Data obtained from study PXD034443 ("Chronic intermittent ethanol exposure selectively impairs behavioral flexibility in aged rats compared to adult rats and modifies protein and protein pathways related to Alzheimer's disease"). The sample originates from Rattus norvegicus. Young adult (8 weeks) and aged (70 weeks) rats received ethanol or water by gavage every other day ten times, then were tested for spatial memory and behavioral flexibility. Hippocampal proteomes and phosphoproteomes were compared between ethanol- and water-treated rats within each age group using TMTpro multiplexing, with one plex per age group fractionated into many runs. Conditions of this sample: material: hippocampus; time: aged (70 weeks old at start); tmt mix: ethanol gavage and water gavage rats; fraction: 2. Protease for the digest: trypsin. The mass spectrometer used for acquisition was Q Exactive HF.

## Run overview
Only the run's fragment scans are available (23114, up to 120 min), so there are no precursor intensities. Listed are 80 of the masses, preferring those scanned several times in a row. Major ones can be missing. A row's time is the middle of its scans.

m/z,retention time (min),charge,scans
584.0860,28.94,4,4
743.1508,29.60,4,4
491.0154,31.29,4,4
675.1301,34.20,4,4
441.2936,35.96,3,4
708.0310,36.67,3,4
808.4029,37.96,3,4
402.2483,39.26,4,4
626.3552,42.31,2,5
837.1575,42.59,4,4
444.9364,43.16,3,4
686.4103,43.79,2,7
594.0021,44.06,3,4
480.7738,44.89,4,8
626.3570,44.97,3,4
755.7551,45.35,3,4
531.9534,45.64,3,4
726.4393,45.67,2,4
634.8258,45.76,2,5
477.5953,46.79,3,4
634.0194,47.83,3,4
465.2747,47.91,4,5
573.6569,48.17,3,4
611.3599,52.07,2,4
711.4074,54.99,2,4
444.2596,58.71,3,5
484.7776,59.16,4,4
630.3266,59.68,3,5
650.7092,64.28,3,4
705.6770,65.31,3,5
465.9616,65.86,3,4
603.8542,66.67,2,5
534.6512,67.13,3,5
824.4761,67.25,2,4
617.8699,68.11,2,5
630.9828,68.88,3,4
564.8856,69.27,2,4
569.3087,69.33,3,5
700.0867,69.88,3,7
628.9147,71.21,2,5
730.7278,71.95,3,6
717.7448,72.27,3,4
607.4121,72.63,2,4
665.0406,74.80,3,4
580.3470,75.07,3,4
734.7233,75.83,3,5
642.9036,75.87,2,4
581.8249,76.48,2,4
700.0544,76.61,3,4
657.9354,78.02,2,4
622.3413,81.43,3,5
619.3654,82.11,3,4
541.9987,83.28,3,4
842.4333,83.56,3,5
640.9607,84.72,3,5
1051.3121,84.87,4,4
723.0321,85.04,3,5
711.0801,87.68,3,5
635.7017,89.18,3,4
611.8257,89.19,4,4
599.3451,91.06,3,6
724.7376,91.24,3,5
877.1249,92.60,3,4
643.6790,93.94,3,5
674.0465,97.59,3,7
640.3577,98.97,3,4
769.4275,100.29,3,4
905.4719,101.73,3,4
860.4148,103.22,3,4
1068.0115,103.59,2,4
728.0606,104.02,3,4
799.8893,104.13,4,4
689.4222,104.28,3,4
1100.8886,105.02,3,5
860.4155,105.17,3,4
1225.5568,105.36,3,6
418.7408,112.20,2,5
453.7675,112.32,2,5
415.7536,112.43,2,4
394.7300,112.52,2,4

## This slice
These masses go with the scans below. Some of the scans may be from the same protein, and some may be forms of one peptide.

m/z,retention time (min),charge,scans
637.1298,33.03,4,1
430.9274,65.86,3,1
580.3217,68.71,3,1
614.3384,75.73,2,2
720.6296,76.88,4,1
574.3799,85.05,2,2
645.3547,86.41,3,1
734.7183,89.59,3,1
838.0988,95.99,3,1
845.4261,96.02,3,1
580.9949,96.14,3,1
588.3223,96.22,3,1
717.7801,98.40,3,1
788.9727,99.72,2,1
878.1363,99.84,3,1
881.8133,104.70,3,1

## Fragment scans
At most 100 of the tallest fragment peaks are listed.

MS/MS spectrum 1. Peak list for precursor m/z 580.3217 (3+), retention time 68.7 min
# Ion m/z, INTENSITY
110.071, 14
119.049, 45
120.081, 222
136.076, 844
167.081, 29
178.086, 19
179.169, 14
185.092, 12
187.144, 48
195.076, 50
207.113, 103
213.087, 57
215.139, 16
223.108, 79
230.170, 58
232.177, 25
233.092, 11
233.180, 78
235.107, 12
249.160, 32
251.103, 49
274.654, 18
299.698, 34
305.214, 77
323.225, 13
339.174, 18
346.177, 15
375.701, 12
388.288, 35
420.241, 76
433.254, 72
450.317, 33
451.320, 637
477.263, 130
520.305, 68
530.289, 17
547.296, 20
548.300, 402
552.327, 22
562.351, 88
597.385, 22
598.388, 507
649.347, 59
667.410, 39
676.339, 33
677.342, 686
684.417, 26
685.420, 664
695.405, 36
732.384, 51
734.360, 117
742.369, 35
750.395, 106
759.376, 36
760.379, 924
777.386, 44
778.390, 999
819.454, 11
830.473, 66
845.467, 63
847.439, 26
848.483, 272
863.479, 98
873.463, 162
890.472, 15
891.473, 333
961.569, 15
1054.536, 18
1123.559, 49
Annotation: 120.08 = F immonium; 136.08 = Y immonium; 187.14 = TL-CO internal; 207.11 = SF-CO internal; 215.14 = TL internal; 223.11 = YS-CO internal; 233.09 = YS-H2O internal; 235.11 = SF internal; 251.10 = YS internal; 299.70 = y2^2; 305.21 = intact tag; 420.24 = b1; 451.32 = y1; 477.26 = b2; 520.31 = a3; 530.29 = b3-H2O; 548.30 = b3; 598.39 = y2; 649.35 = a4; 667.41 = y3-H2O; 677.34 = b4; 685.42 = y3; 750.40 = a5; 760.38 = b5-H2O; 778.39 = b5; 830.47 = y4-H2O; 848.48 = y4; 863.48 = a6; 873.46 = b6-H2O; 891.47 = b6; 961.57 = y5; 1054.54 = b7; 1123.56 = b8-H2O
Possible peptides:
1) (+304.21)-DGAETLYSFK(+304.21)	almost certain, 99%
Protein: T-kininogen 2 (P08932) (or a close relative)

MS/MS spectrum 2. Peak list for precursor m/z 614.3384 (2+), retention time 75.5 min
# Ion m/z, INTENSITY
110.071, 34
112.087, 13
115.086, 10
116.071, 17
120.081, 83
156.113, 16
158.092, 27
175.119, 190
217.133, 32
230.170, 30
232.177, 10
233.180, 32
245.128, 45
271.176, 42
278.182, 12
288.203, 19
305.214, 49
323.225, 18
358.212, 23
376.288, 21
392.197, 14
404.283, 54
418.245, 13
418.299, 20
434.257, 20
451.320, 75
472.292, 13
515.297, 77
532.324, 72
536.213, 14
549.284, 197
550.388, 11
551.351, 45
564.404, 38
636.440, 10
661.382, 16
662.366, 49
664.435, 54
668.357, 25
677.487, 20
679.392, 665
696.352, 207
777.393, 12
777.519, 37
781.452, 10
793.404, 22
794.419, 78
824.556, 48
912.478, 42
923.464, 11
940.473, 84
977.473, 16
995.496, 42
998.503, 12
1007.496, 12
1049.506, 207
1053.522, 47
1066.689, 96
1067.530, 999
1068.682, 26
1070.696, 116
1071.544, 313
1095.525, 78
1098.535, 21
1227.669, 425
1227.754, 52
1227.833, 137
Annotation: 112.09 = R-NH3 immonium; 120.08 = F immonium; 158.09 = y1-NH3; 175.12 = y1; 271.18 = y2-NH3; 288.20 = y2; 305.21 = intact tag; 358.21 = PFL internal; 392.20 = FPF internal; 418.25 = y3-NH3; 434.26 = b1; 515.30 = y4-NH3; 532.32 = y4; 549.28 = b2; 662.37 = y5-NH3; 668.36 = a3; 679.39 = y5; 696.35 = b3; 777.39 = y6-NH3; 793.40 = b4; 794.42 = y6; 912.48 = a5; 940.47 = b5; 1227.67 = precursor
Possible peptides:
1) (+304.21)-EDFPFLR	almost certain, 99%
Protein: T-kininogen 2 (P08932)

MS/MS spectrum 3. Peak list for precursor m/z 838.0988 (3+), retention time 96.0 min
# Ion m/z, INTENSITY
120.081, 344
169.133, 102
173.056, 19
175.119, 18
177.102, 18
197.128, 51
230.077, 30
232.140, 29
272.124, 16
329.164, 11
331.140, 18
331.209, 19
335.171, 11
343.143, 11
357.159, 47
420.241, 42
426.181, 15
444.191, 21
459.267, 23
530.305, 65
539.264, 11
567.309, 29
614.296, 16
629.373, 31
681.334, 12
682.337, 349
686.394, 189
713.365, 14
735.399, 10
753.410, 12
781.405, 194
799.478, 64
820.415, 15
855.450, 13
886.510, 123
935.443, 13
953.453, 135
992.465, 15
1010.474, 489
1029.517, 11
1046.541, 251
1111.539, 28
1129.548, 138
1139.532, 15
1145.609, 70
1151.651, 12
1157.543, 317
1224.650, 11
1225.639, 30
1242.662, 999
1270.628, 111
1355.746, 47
Annotation: 120.08 = F immonium; 169.13 = PV-CO internal; 173.06 = GD internal; 175.12 = y1; 197.13 = PV internal; 230.08 = GDG internal; 232.14 = y2; 272.12 = DVG internal; 331.21 = y3; 357.16 = PVC(+57.02) internal; 420.24 = b1; 444.19 = PVC(+57.02)S internal; 459.27 = y4; 530.31 = y5; 567.31 = b2; 614.30 = PVC(+57.02)SLG internal; 629.37 = y6; 682.34 = b3; 686.39 = y7; 753.41 = a4; 781.41 = b4; 799.48 = y8; 820.42 = b5-H2O; 886.51 = y9; 935.44 = b6-H2O; 953.45 = b6; 992.47 = b7-H2O; 1010.47 = b7; 1029.52 = y10-NH3; 1046.54 = y10; 1129.55 = a8; 1139.53 = b8-H2O; 1145.61 = y11; 1157.54 = b8; 1224.65 = y12-H2O; 1225.64 = y12-NH3; 1242.66 = y12; 1270.63 = b9; 1355.75 = y13
Possible peptides:
1) (+304.21)-DFDVGDGFIPVC(+57.02)SLGVAQVGR	almost certain, 99%
Protein: Ryanodine receptor 2 (Ryr2, B0LPN4)

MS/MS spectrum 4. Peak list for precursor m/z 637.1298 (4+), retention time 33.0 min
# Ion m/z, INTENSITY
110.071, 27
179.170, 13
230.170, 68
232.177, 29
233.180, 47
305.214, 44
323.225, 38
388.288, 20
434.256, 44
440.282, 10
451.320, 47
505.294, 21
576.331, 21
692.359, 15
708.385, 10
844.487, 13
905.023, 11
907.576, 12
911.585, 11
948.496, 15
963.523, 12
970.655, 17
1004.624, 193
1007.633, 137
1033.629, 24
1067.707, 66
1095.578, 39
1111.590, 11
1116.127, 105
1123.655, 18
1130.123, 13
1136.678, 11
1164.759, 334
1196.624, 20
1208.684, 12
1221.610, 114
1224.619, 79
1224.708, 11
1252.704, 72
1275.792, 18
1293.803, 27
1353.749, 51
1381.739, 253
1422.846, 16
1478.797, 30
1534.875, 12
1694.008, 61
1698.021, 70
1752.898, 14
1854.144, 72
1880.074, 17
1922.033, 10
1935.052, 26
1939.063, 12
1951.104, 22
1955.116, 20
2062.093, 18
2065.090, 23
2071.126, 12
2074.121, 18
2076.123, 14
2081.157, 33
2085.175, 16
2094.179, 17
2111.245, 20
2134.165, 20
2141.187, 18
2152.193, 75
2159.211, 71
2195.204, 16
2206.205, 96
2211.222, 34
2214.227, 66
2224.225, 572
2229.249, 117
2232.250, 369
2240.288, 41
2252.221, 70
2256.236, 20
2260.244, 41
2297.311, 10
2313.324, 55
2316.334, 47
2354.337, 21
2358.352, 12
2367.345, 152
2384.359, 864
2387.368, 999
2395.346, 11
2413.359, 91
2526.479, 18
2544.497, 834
Annotation: 305.21 = intact tag; 434.26 = b1; 451.32 = y1; 505.29 = b2; 576.33 = b3; 970.66 = y3; 1067.71 = y4; 1123.66 = b5; 1164.76 = y5; 1224.71 = a6; 1252.70 = b6; 1275.79 = y6-H2O; 1293.80 = y6; 1353.75 = a7; 1381.74 = b7; 1422.85 = y7; 1478.80 = b8
Possible peptides:
1) (+304.21)-EAADK(+304.21)EEPPSK(+304.21)K(+304.21)	highly likely, 90%
Protein: Cleavage and polyadenylation specific factor 1 (Cpsf1, A0A0G2JYV2)

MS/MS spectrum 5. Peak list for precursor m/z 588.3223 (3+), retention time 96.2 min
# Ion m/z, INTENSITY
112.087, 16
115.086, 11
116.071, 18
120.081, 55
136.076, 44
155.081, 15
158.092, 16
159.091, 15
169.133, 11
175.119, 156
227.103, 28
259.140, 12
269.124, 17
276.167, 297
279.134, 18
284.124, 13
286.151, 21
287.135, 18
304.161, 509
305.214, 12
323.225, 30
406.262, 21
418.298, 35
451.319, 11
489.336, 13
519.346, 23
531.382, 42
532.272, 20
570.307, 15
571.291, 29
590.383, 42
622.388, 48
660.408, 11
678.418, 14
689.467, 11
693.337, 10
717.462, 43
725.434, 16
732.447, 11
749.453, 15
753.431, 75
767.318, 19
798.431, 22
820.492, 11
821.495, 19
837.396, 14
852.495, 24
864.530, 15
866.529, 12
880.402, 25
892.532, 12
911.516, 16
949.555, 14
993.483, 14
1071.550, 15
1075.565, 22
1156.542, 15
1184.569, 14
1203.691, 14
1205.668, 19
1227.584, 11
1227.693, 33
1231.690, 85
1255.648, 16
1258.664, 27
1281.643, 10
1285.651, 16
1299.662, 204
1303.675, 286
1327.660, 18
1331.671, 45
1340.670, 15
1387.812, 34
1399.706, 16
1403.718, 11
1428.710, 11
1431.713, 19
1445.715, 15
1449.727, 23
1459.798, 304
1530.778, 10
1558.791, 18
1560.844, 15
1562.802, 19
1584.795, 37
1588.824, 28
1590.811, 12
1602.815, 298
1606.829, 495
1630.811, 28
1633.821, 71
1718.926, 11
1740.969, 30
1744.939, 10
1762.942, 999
Annotation: 112.09 = R-NH3 immonium; 136.08 = Y immonium; 158.09 = y1-NH3; 175.12 = y1; 286.15 = y2-H2O; 287.14 = y2-NH3; 304.16 = y2; 305.21 = intact tag; 406.26 = b1; 519.35 = b2; 532.27 = y4; 590.38 = b3; 767.32 = y6-NH3; 866.53 = b5; 880.40 = y7-NH3; 993.48 = y8-NH3; 1156.54 = y9-NH3; 1203.69 = a8; 1227.58 = y10-NH3; 1231.69 = b8; 1340.67 = y11-NH3; 1459.80 = b10; 1762.94 = precursor
Possible peptides:
1) (+304.21)-TLAYIITELDER with a sodium ion in place of a proton (+21.982 Da); the site is not settled	highly likely, 90%
Protein: V-type proton ATPase subunit D (Atp6v1d, A0A8I6A161)

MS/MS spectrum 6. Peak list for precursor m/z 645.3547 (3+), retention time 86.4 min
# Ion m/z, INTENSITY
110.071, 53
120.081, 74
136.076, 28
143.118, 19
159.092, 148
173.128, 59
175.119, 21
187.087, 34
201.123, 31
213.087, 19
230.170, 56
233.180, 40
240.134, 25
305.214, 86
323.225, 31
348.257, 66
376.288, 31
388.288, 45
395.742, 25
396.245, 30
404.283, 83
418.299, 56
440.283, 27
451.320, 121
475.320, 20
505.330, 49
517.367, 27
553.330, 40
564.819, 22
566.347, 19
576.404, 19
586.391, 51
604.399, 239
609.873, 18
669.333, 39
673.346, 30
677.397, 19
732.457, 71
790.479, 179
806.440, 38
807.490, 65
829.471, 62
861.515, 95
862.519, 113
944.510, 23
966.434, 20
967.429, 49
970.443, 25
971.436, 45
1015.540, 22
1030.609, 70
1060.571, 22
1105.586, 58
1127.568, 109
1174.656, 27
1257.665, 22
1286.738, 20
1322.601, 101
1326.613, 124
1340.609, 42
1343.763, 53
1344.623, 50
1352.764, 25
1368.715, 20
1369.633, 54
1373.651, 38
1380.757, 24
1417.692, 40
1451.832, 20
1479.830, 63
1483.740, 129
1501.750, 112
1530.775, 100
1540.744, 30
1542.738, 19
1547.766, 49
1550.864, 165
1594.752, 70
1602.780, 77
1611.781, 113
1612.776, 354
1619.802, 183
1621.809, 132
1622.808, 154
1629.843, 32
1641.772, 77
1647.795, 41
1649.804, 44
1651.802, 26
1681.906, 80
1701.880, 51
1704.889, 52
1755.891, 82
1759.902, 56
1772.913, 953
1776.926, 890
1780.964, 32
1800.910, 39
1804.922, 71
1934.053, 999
Annotation: -
Possible peptides: no reliable match

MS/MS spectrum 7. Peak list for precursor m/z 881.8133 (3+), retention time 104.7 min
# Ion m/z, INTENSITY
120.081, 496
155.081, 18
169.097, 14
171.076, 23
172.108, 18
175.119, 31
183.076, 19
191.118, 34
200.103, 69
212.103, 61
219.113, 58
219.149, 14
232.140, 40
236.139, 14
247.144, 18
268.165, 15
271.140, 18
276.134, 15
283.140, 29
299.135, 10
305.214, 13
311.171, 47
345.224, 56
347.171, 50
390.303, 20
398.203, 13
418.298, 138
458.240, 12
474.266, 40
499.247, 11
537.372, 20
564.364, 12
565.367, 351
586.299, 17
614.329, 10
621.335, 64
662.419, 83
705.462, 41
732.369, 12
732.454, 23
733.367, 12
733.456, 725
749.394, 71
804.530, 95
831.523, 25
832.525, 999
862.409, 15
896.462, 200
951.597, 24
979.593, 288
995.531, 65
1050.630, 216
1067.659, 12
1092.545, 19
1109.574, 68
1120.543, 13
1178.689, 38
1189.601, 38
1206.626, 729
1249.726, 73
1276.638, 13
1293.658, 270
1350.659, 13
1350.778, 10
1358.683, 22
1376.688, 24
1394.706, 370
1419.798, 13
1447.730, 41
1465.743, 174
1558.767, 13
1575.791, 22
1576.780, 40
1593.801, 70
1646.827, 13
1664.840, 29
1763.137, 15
Annotation: 120.08 = F immonium; 169.10 = PA internal; 172.11 = AQ-CO internal; 175.12 = y1; 191.12 = FA-CO internal; 200.10 = AQ internal; 212.10 = PN internal; 219.11 = FA internal; 219.15 = VF-CO internal; 232.14 = y2; 247.14 = VF internal; 268.17 = PAV internal; 271.14 = AQA internal; 276.13 = FQ internal; 299.14 = SPN internal; 305.21 = intact tag; 311.17 = y5^2; 345.22 = y3; 347.17 = FAQ internal; 390.30 = a1; 398.20 = SPNV internal; 418.30 = b1; 458.24 = PNVF internal; 474.27 = y4; 537.37 = a2; 565.37 = b2; 586.30 = PNVFQ internal; 614.33 = PAVFAQ internal; 621.34 = y5; 662.42 = b3; 705.46 = a4; 732.37 = y6-NH3; 733.37 = PNVFQF internal; 733.46 = b4; 749.39 = y6; 804.53 = a5; 832.53 = b5; 896.46 = y7; 951.60 = a6; 979.59 = b6; 995.53 = y8; 1050.63 = b7; 1092.55 = y9-NH3; 1109.57 = y9; 1178.69 = b8; 1189.60 = y10-NH3; 1206.63 = y10; 1249.73 = b9; 1276.64 = y11-NH3; 1293.66 = y11; 1350.78 = b10; 1376.69 = y12-H2O; 1394.71 = y12; 1419.80 = b11-H2O; 1447.73 = y13-H2O; 1465.74 = y13; 1575.79 = y14-H2O; 1576.78 = y14-NH3; 1593.80 = y14; 1646.83 = y15-H2O; 1664.84 = y15
Possible peptides:
1) (+304.21)-LFPAVFAQATSPNVFQFELGR	almost certain, 99%
Protein: Ryanodine receptor 2 (Ryr2, B0LPN4)

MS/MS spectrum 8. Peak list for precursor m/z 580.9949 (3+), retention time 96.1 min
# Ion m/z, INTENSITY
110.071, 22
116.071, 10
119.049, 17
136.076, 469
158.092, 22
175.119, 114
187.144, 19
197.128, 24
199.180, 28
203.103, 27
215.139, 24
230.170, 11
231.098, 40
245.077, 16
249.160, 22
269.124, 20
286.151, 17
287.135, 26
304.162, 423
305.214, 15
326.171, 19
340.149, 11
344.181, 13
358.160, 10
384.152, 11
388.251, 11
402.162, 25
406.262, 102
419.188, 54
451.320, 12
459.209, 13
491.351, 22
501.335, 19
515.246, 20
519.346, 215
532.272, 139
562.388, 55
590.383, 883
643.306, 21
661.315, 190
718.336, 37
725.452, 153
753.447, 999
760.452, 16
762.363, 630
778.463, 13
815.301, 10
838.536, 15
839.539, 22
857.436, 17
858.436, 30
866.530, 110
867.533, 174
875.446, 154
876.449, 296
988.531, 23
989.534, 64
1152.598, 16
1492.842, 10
Against scan 5, this peptide measures about 21.98 Da lighter. Shared peaks include that scan's b1, b2, b3, b5, y1, y2 and y4.
Annotation: 136.08 = Y immonium; 158.09 = y1-NH3; 175.12 = y1; 187.14 = IT-CO internal; 197.13 = IT-H2O internal; 203.10 = TE-CO internal; 215.14 = IT internal; 231.10 = TE internal; 245.08 = DE internal; 286.15 = y2-H2O; 287.14 = y2-NH3; 304.16 = y2; 305.21 = intact tag; 326.17 = ITE-H2O internal; 340.15 = ELD-H2O internal; 344.18 = ITE internal; 358.16 = ELD internal; 402.16 = y3-NH3; 406.26 = b1; 419.19 = y3; 459.21 = TELD internal; 491.35 = a2; 501.34 = b2-H2O; 515.25 = y4-NH3; 519.35 = b2; 532.27 = y4; 562.39 = a3; 590.38 = b3; 643.31 = y5-H2O; 661.32 = y5; 725.45 = a4; 753.45 = b4; 762.36 = y6; 838.54 = a5; 857.44 = y7-H2O; 866.53 = b5; 875.45 = y7; 988.53 = y8
Possible peptides:
1) (+304.21)-TLAYIITELDER	almost certain, 99%
Protein: V-type proton ATPase subunit D (Atp6v1d, A0A8I6A161)

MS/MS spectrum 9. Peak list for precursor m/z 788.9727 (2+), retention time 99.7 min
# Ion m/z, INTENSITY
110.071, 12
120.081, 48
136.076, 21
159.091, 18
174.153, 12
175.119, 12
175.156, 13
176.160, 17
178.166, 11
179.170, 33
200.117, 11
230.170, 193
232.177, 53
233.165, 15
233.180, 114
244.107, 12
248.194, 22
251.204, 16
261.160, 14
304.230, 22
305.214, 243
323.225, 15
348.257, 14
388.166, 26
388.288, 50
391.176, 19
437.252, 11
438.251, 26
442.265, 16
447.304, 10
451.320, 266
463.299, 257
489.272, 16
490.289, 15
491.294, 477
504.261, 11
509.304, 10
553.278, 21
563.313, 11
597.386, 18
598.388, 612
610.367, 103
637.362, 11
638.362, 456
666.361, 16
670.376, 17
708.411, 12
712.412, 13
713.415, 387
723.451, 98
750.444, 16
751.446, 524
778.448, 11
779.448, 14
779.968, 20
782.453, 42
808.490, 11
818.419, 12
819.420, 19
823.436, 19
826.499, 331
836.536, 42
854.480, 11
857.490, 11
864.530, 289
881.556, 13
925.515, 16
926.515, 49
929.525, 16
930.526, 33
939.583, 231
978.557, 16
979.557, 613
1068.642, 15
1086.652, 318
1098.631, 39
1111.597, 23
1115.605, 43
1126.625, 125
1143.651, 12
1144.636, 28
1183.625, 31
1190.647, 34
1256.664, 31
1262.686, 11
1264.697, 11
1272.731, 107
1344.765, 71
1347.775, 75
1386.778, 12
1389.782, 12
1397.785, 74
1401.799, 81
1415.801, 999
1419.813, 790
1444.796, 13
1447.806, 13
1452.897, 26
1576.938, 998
Annotation: 120.08 = F immonium; 159.09 = W immonium; 233.17 = FL-CO internal; 261.16 = FL internal; 305.21 = intact tag; 451.32 = y1; 463.30 = a1; 489.27 = FLLD internal; 491.29 = b1; 598.39 = y2; 610.37 = a2; 638.36 = b2; 713.42 = y3; 723.45 = a3; 751.45 = b3; 779.97 = precursor-H2O^2; 808.49 = y4-H2O; 826.50 = y4; 836.54 = a4; 864.53 = b4; 939.58 = y5; 979.56 = b5; 1068.64 = y6-H2O; 1086.65 = y6; 1098.63 = a6; 1126.63 = b6; 1576.94 = precursor
Possible peptides:
1) (+304.21)-WFLLDFK(+304.21)	almost certain, 99%
Protein: Small G protein signaling modulator 1 (Sgsm1, A0A8I6A6E1)

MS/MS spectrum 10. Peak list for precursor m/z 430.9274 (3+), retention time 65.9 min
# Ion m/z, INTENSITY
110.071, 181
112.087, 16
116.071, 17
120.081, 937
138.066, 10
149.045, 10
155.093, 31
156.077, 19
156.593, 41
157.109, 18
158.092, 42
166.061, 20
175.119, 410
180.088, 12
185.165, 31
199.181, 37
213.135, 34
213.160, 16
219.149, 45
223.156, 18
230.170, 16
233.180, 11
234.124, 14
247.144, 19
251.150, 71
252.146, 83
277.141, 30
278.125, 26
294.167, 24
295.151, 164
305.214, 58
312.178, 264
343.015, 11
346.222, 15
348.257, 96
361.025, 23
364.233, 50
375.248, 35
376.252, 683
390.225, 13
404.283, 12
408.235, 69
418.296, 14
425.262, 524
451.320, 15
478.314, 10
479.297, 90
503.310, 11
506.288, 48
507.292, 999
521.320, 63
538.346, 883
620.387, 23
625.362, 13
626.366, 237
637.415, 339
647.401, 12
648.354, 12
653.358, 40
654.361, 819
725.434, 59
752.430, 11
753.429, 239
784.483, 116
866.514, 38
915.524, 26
Annotation: 110.07 = H immonium; 112.09 = R-NH3 immonium; 120.08 = F immonium; 156.59 = y2^2; 157.11 = y1-H2O; 158.09 = y1-NH3; 175.12 = y1; 185.17 = VL-CO internal; 213.14 = y3^2; 213.16 = VL internal; 219.15 = FV-CO internal; 223.16 = LH-CO internal; 247.14 = FV internal; 251.15 = LH internal; 294.17 = y2-H2O; 295.15 = y2-NH3; 305.21 = intact tag; 312.18 = y2; 348.26 = a1; 364.23 = LLH internal; 376.25 = b1; 408.24 = y3-NH3; 425.26 = y3; 479.30 = a2; 507.29 = b2; 521.32 = y4-NH3; 538.35 = y4; 620.39 = y5-NH3; 626.37 = a3; 637.42 = y5; 654.36 = b3; 725.43 = a4; 753.43 = b4; 784.48 = y6; 866.51 = b5; 915.52 = y7
Possible peptides:
1) (+304.21)-AMFVLLHR	almost certain, 99%
Protein: Ryanodine receptor 2 (Ryr2, B0LPN4)

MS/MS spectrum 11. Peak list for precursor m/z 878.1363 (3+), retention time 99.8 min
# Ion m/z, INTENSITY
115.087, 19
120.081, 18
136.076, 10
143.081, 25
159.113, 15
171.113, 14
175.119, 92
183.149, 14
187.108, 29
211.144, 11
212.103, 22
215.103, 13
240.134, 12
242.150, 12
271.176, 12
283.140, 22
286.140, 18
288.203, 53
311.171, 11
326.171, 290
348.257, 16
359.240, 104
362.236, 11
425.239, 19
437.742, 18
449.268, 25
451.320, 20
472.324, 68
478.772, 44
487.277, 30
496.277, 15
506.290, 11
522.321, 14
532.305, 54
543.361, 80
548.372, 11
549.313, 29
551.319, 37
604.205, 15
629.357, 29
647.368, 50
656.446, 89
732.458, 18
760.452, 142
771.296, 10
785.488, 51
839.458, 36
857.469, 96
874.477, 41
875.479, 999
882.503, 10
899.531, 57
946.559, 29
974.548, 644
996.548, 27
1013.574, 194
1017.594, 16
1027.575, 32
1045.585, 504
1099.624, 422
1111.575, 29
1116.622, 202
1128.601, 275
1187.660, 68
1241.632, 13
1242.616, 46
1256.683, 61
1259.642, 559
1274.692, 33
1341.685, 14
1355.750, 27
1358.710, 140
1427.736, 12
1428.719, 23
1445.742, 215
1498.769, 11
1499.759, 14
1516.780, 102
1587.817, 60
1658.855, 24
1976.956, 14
Annotation: 115.09 = AA-CO internal; 143.08 = AA internal; 159.11 = SV-CO internal; 171.11 = VA internal; 175.12 = y1; 183.15 = PL-CO internal; 187.11 = SV internal; 211.14 = PL internal; 215.10 = DV internal; 242.15 = VAA internal; 271.18 = y2-NH3; 286.14 = STP internal; 288.20 = y2; 326.17 = PLD internal; 359.24 = y3; 362.24 = b1; 425.24 = PLDV internal; 449.27 = b2; 472.32 = y4; 496.28 = PLDVA internal; 522.32 = a3; 532.31 = b3-H2O; 543.36 = y5; 629.36 = b4-H2O; 647.37 = b4; 656.45 = y6; 732.46 = a5; 760.45 = b5; 785.49 = y7; 857.47 = b6-H2O; 875.48 = b6; 882.50 = y8-NH3; 899.53 = y8; 946.56 = a7; 974.55 = b7; 996.55 = y9-NH3; 1013.57 = y9; 1017.59 = a8; 1027.58 = b8-H2O; 1045.59 = b8; 1111.58 = y10-NH3; 1116.62 = b9; 1128.60 = y10; 1187.66 = b10; 1241.63 = y11-H2O; 1242.62 = y11-NH3; 1256.68 = b11-H2O; 1259.64 = y11; 1274.69 = b11; 1341.69 = y12-NH3; 1355.75 = b12-H2O; 1358.71 = y12; 1427.74 = y13-H2O; 1428.72 = y13-NH3; 1445.74 = y13; 1498.77 = y14-H2O; 1499.76 = y14-NH3; 1516.78 = y14; 1587.82 = y15; 1658.86 = y16; 1976.96 = b17
Possible peptides:
1) (+304.21)-GSTPLDVAAASVMDNNELALALR	almost certain, 99%
Protein: Ryanodine receptor 2 (Ryr2, B0LPN4)

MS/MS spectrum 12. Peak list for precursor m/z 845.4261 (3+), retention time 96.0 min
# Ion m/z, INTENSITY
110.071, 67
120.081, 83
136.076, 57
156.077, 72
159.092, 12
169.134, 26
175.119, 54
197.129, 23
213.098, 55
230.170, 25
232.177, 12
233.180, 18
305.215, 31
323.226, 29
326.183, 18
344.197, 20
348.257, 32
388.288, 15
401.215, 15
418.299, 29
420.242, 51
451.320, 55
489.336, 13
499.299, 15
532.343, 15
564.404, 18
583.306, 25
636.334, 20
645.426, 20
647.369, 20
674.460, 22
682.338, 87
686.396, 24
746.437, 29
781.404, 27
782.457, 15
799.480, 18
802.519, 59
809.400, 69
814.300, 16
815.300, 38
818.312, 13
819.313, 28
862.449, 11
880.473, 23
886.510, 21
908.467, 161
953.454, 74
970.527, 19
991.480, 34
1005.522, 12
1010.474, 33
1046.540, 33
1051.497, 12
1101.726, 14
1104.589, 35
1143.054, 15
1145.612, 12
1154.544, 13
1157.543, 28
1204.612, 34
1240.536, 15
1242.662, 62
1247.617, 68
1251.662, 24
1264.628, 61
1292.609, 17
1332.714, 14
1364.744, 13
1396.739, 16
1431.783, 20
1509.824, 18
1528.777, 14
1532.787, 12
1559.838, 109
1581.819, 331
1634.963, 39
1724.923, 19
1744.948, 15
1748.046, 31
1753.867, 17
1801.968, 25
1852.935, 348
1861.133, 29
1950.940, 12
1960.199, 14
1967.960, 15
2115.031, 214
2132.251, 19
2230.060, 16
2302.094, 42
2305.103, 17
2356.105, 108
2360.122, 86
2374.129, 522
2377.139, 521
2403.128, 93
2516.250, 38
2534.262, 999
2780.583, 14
Annotation: -
Possible peptides: not identified

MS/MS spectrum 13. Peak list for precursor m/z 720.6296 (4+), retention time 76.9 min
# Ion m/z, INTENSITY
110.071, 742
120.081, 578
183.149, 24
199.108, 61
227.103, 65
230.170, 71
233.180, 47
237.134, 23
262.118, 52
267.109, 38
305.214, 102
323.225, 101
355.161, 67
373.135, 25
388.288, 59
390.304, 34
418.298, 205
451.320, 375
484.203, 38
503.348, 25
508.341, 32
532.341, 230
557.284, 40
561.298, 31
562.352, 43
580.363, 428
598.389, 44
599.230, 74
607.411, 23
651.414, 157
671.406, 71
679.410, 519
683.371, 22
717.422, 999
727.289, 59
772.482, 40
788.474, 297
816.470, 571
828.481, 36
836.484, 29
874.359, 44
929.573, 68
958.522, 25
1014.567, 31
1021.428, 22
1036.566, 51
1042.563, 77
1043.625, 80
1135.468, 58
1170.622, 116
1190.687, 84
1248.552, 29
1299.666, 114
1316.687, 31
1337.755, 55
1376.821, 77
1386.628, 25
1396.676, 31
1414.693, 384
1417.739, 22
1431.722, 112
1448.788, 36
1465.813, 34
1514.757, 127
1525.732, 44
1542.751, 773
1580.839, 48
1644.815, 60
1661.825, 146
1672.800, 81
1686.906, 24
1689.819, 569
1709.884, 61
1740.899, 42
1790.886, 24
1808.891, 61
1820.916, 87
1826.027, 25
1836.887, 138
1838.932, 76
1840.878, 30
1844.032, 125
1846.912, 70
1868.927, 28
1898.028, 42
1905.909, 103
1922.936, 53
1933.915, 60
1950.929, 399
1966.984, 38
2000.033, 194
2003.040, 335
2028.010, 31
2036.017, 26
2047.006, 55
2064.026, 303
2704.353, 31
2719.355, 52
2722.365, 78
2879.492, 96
Annotation: 110.07 = H immonium; 120.08 = F immonium; 199.11 = PE-CO internal; 227.10 = PE internal; 237.13 = VH internal; 262.12 = NF internal; 267.11 = HE internal; 305.21 = intact tag; 355.16 = PEQ internal; 373.14 = QED internal; 390.30 = a1; 418.30 = b1; 451.32 = y1; 484.20 = PEQE internal; 532.34 = b2; 562.35 = y2-H2O; 580.36 = y2; 599.23 = PEQED internal; 651.41 = a3; 679.41 = b3; 717.42 = y3; 727.29 = PEQEDQ internal; 788.47 = a4; 816.47 = b4; 929.57 = y5; 1014.57 = a6; 1042.56 = b6; 1043.63 = y6; 1170.62 = b7; 1190.69 = y7; 1299.67 = b8; 1337.76 = y8; 1396.68 = b9-H2O; 1414.69 = b9; 1448.79 = y9-NH3; 1465.81 = y9; 1514.76 = a10; 1525.73 = b10-NH3; 1542.75 = b10; 1580.84 = y10; 1661.83 = a11; 1672.80 = b11-NH3; 1689.82 = b11; 1709.88 = y11; 1808.89 = a12; 1820.92 = y12-NH3; 1836.89 = b12; 1922.94 = a13; 1933.92 = b13-NH3; 1950.93 = b13; 1966.98 = y13; 2036.02 = a14; 2047.01 = b14-NH3; 2064.03 = b14; 2879.49 = precursor
Possible peptides:
1) (+304.21)-LNFHPEQEDQFFNLVHEK(+304.21)	almost certain, 99%
Protein: FAST kinase domain-containing protein 4 (Tbrg4, Q5M9G9)

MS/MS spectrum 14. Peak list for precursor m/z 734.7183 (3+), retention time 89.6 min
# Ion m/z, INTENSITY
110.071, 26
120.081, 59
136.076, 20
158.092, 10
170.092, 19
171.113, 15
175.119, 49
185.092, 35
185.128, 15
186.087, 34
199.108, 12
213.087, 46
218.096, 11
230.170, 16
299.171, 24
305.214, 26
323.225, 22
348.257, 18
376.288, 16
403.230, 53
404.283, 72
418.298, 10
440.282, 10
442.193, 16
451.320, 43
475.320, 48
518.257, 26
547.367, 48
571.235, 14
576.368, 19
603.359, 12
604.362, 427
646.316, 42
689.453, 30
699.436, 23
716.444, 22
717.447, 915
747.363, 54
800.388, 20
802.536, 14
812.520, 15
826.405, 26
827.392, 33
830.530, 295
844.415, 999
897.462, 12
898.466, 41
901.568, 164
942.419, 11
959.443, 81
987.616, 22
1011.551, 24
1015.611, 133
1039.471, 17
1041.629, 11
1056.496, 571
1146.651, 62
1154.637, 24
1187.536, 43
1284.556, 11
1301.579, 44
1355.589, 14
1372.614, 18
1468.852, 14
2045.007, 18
Annotation: 158.09 = y1-NH3; 171.11 = PT-CO internal; 175.12 = y1; 185.09 = PD-CO internal; 185.13 = LA internal; 186.09 = AN internal; 199.11 = PT internal; 213.09 = PD internal; 299.17 = LAN internal; 305.21 = intact tag; 376.29 = a1; 403.23 = y3; 404.28 = b1; 442.19 = DPTQ internal; 475.32 = b2; 518.26 = y4; 571.24 = PTQDE internal; 576.37 = a3; 604.36 = b3; 646.32 = y5; 689.45 = a4; 699.44 = b4-H2O; 717.45 = b4; 747.36 = y6; 802.54 = a5; 812.52 = b5-H2O; 826.41 = y7-H2O; 827.39 = y7-NH3; 830.53 = b5; 844.42 = y7; 901.57 = b6; 942.42 = y8-NH3; 959.44 = y8; 987.62 = a7; 1015.61 = b7; 1039.47 = y9-NH3; 1056.50 = y9; 1146.65 = b8; 1187.54 = y10; 1284.56 = y11-NH3; 1301.58 = y11; 1355.59 = y12-NH3; 1372.61 = y12
Possible peptides:
1) (+304.21)-VAELLANMPDPTQDEVR	almost certain, 99%
Protein: Ryanodine receptor 2 (Ryr2, B0LPN4)

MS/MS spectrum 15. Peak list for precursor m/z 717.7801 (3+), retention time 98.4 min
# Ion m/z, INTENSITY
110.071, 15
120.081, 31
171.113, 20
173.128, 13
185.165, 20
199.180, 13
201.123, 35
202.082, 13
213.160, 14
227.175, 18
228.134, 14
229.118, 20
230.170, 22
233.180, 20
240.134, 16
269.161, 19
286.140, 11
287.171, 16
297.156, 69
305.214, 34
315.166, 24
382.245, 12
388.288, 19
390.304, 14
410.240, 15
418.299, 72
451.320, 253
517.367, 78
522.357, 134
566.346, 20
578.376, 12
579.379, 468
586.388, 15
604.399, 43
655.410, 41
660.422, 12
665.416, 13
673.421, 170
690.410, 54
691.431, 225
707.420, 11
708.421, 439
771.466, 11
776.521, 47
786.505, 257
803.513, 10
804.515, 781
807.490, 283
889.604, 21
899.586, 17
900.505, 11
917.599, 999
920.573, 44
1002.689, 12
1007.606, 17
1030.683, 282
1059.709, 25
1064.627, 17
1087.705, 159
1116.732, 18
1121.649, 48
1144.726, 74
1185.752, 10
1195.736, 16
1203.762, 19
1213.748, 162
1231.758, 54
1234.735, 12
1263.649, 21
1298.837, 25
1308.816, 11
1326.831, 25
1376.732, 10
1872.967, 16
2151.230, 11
Annotation: 171.11 = LG internal; 173.13 = SL-CO internal; 185.17 = LV-CO internal; 199.18 = LL-CO internal; 201.12 = SL internal; 202.08 = GGS internal; 213.16 = LV internal; 227.18 = LL internal; 228.13 = LGG internal; 229.12 = VE internal; 286.14 = VEG internal; 305.21 = intact tag; 315.17 = LGGS internal; 390.30 = a1; 418.30 = b1; 451.32 = y1; 517.37 = b2; 522.36 = y2; 579.38 = y3; 586.39 = b3-H2O; 604.40 = b3; 673.42 = b4-H2O; 690.41 = y4-H2O; 691.43 = b4; 708.42 = y4; 776.52 = a5; 786.51 = b5-H2O; 804.52 = b5; 807.49 = y5; 889.60 = a6; 899.59 = b6-H2O; 917.60 = b6; 920.57 = y6; 1002.69 = a7; 1007.61 = y7; 1030.68 = b7; 1059.71 = a8; 1064.63 = y8; 1087.71 = b8; 1116.73 = a9; 1121.65 = y9; 1144.73 = b9; 1203.76 = a10; 1213.75 = b10-H2O; 1231.76 = b10; 1234.74 = y10; 1326.83 = b11-H2O
Possible peptides:
1) (+304.21)-IVSSLLLGGSLVEGAK(+304.21)	almost certain, 99%
Protein: Ryanodine receptor 2 (Ryr2, B0LPN4)

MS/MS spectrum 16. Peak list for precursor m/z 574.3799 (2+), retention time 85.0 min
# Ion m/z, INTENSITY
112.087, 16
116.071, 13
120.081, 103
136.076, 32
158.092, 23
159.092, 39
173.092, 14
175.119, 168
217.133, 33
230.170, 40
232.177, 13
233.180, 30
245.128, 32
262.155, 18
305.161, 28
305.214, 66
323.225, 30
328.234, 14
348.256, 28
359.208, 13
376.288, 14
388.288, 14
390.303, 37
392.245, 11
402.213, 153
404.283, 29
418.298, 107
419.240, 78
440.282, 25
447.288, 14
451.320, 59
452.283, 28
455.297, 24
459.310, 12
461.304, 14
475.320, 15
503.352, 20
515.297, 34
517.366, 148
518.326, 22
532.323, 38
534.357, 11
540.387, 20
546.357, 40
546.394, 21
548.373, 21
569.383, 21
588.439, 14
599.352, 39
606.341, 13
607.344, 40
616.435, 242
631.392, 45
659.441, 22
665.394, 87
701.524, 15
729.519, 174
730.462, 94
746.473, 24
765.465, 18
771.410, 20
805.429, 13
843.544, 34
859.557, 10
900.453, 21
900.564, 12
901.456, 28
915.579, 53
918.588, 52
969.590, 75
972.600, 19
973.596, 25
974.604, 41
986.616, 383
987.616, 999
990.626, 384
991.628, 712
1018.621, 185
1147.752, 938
Annotation: 112.09 = R-NH3 immonium; 120.08 = F immonium; 158.09 = y1-NH3; 175.12 = y1; 305.16 = y2-NH3; 305.21 = intact tag; 390.30 = a1; 402.21 = y3-NH3; 418.30 = b1; 419.24 = y3; 515.30 = y4-NH3; 517.37 = b2; 532.32 = y4; 588.44 = a3; 616.44 = b3; 631.39 = y5; 701.52 = a4; 729.52 = b4; 730.46 = y6; 1147.75 = precursor
Possible peptides:
1) (+304.21)-LVVLPFR	highly likely, 95%
Protein: Cleavage and polyadenylation specific factor 1 (Cpsf1, A0A0G2JYV2)

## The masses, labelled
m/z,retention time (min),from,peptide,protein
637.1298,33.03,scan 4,(+304.21)-EAADK(+304.21)EEPPSK(+304.21)K(+304.21),Cpsf1
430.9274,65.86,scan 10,(+304.21)-AMFVLLHR,Ryr2
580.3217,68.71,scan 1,(+304.21)-DGAETLYSFK(+304.21),T-kininogen 2 (P08932) (or a close relative)
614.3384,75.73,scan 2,(+304.21)-EDFPFLR,T-kininogen 2 (P08932)
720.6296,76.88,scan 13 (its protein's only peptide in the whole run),(+304.21)-LNFHPEQEDQFFNLVHEK(+304.21),Tbrg4 (rests on one peptide)
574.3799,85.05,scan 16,(+304.21)-LVVLPFR,Cpsf1
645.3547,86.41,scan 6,unknown,-
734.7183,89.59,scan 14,(+304.21)-VAELLANMPDPTQDEVR,Ryr2
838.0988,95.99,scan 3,(+304.21)-DFDVGDGFIPVC(+57.02)SLGVAQVGR,Ryr2
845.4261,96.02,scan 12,unknown,-
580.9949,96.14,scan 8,(+304.21)-TLAYIITELDER,Atp6v1d
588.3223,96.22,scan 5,(+304.21)-TLAYIITELDER + a sodium ion in place of a proton (+21.982 Da) (site open),Atp6v1d
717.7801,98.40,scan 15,(+304.21)-IVSSLLLGGSLVEGAK(+304.21),Ryr2
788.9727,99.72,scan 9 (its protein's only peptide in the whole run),(+304.21)-WFLLDFK(+304.21),Sgsm1 (rests on one peptide)
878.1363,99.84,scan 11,(+304.21)-GSTPLDVAAASVMDNNELALALR,Ryr2
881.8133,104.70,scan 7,(+304.21)-LFPAVFAQATSPNVFQFELGR,Ryr2

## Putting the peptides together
- Scans 1 and 2: 2 peptides of T-kininogen 2 (P08932). These scans cover residues 66-75 and 208-214 of its 430 residues. 1 of the peptides could also come from a close relative.
- Scans 3, 7, 10, 11, 14 and 15: 6 peptides of Ryanodine receptor 2 (Ryr2, B0LPN4). These scans cover residues 1187-1207, 1533-1553, 2075-2082, 2228-2250, 4296-4311 and 4315-4331 of its 4955 residues.
- Scans 4 and 16: 2 peptides of Cleavage and polyadenylation specific factor 1 (Cpsf1, A0A0G2JYV2). These scans cover residues 159-165 and 410-421 of its 1484 residues.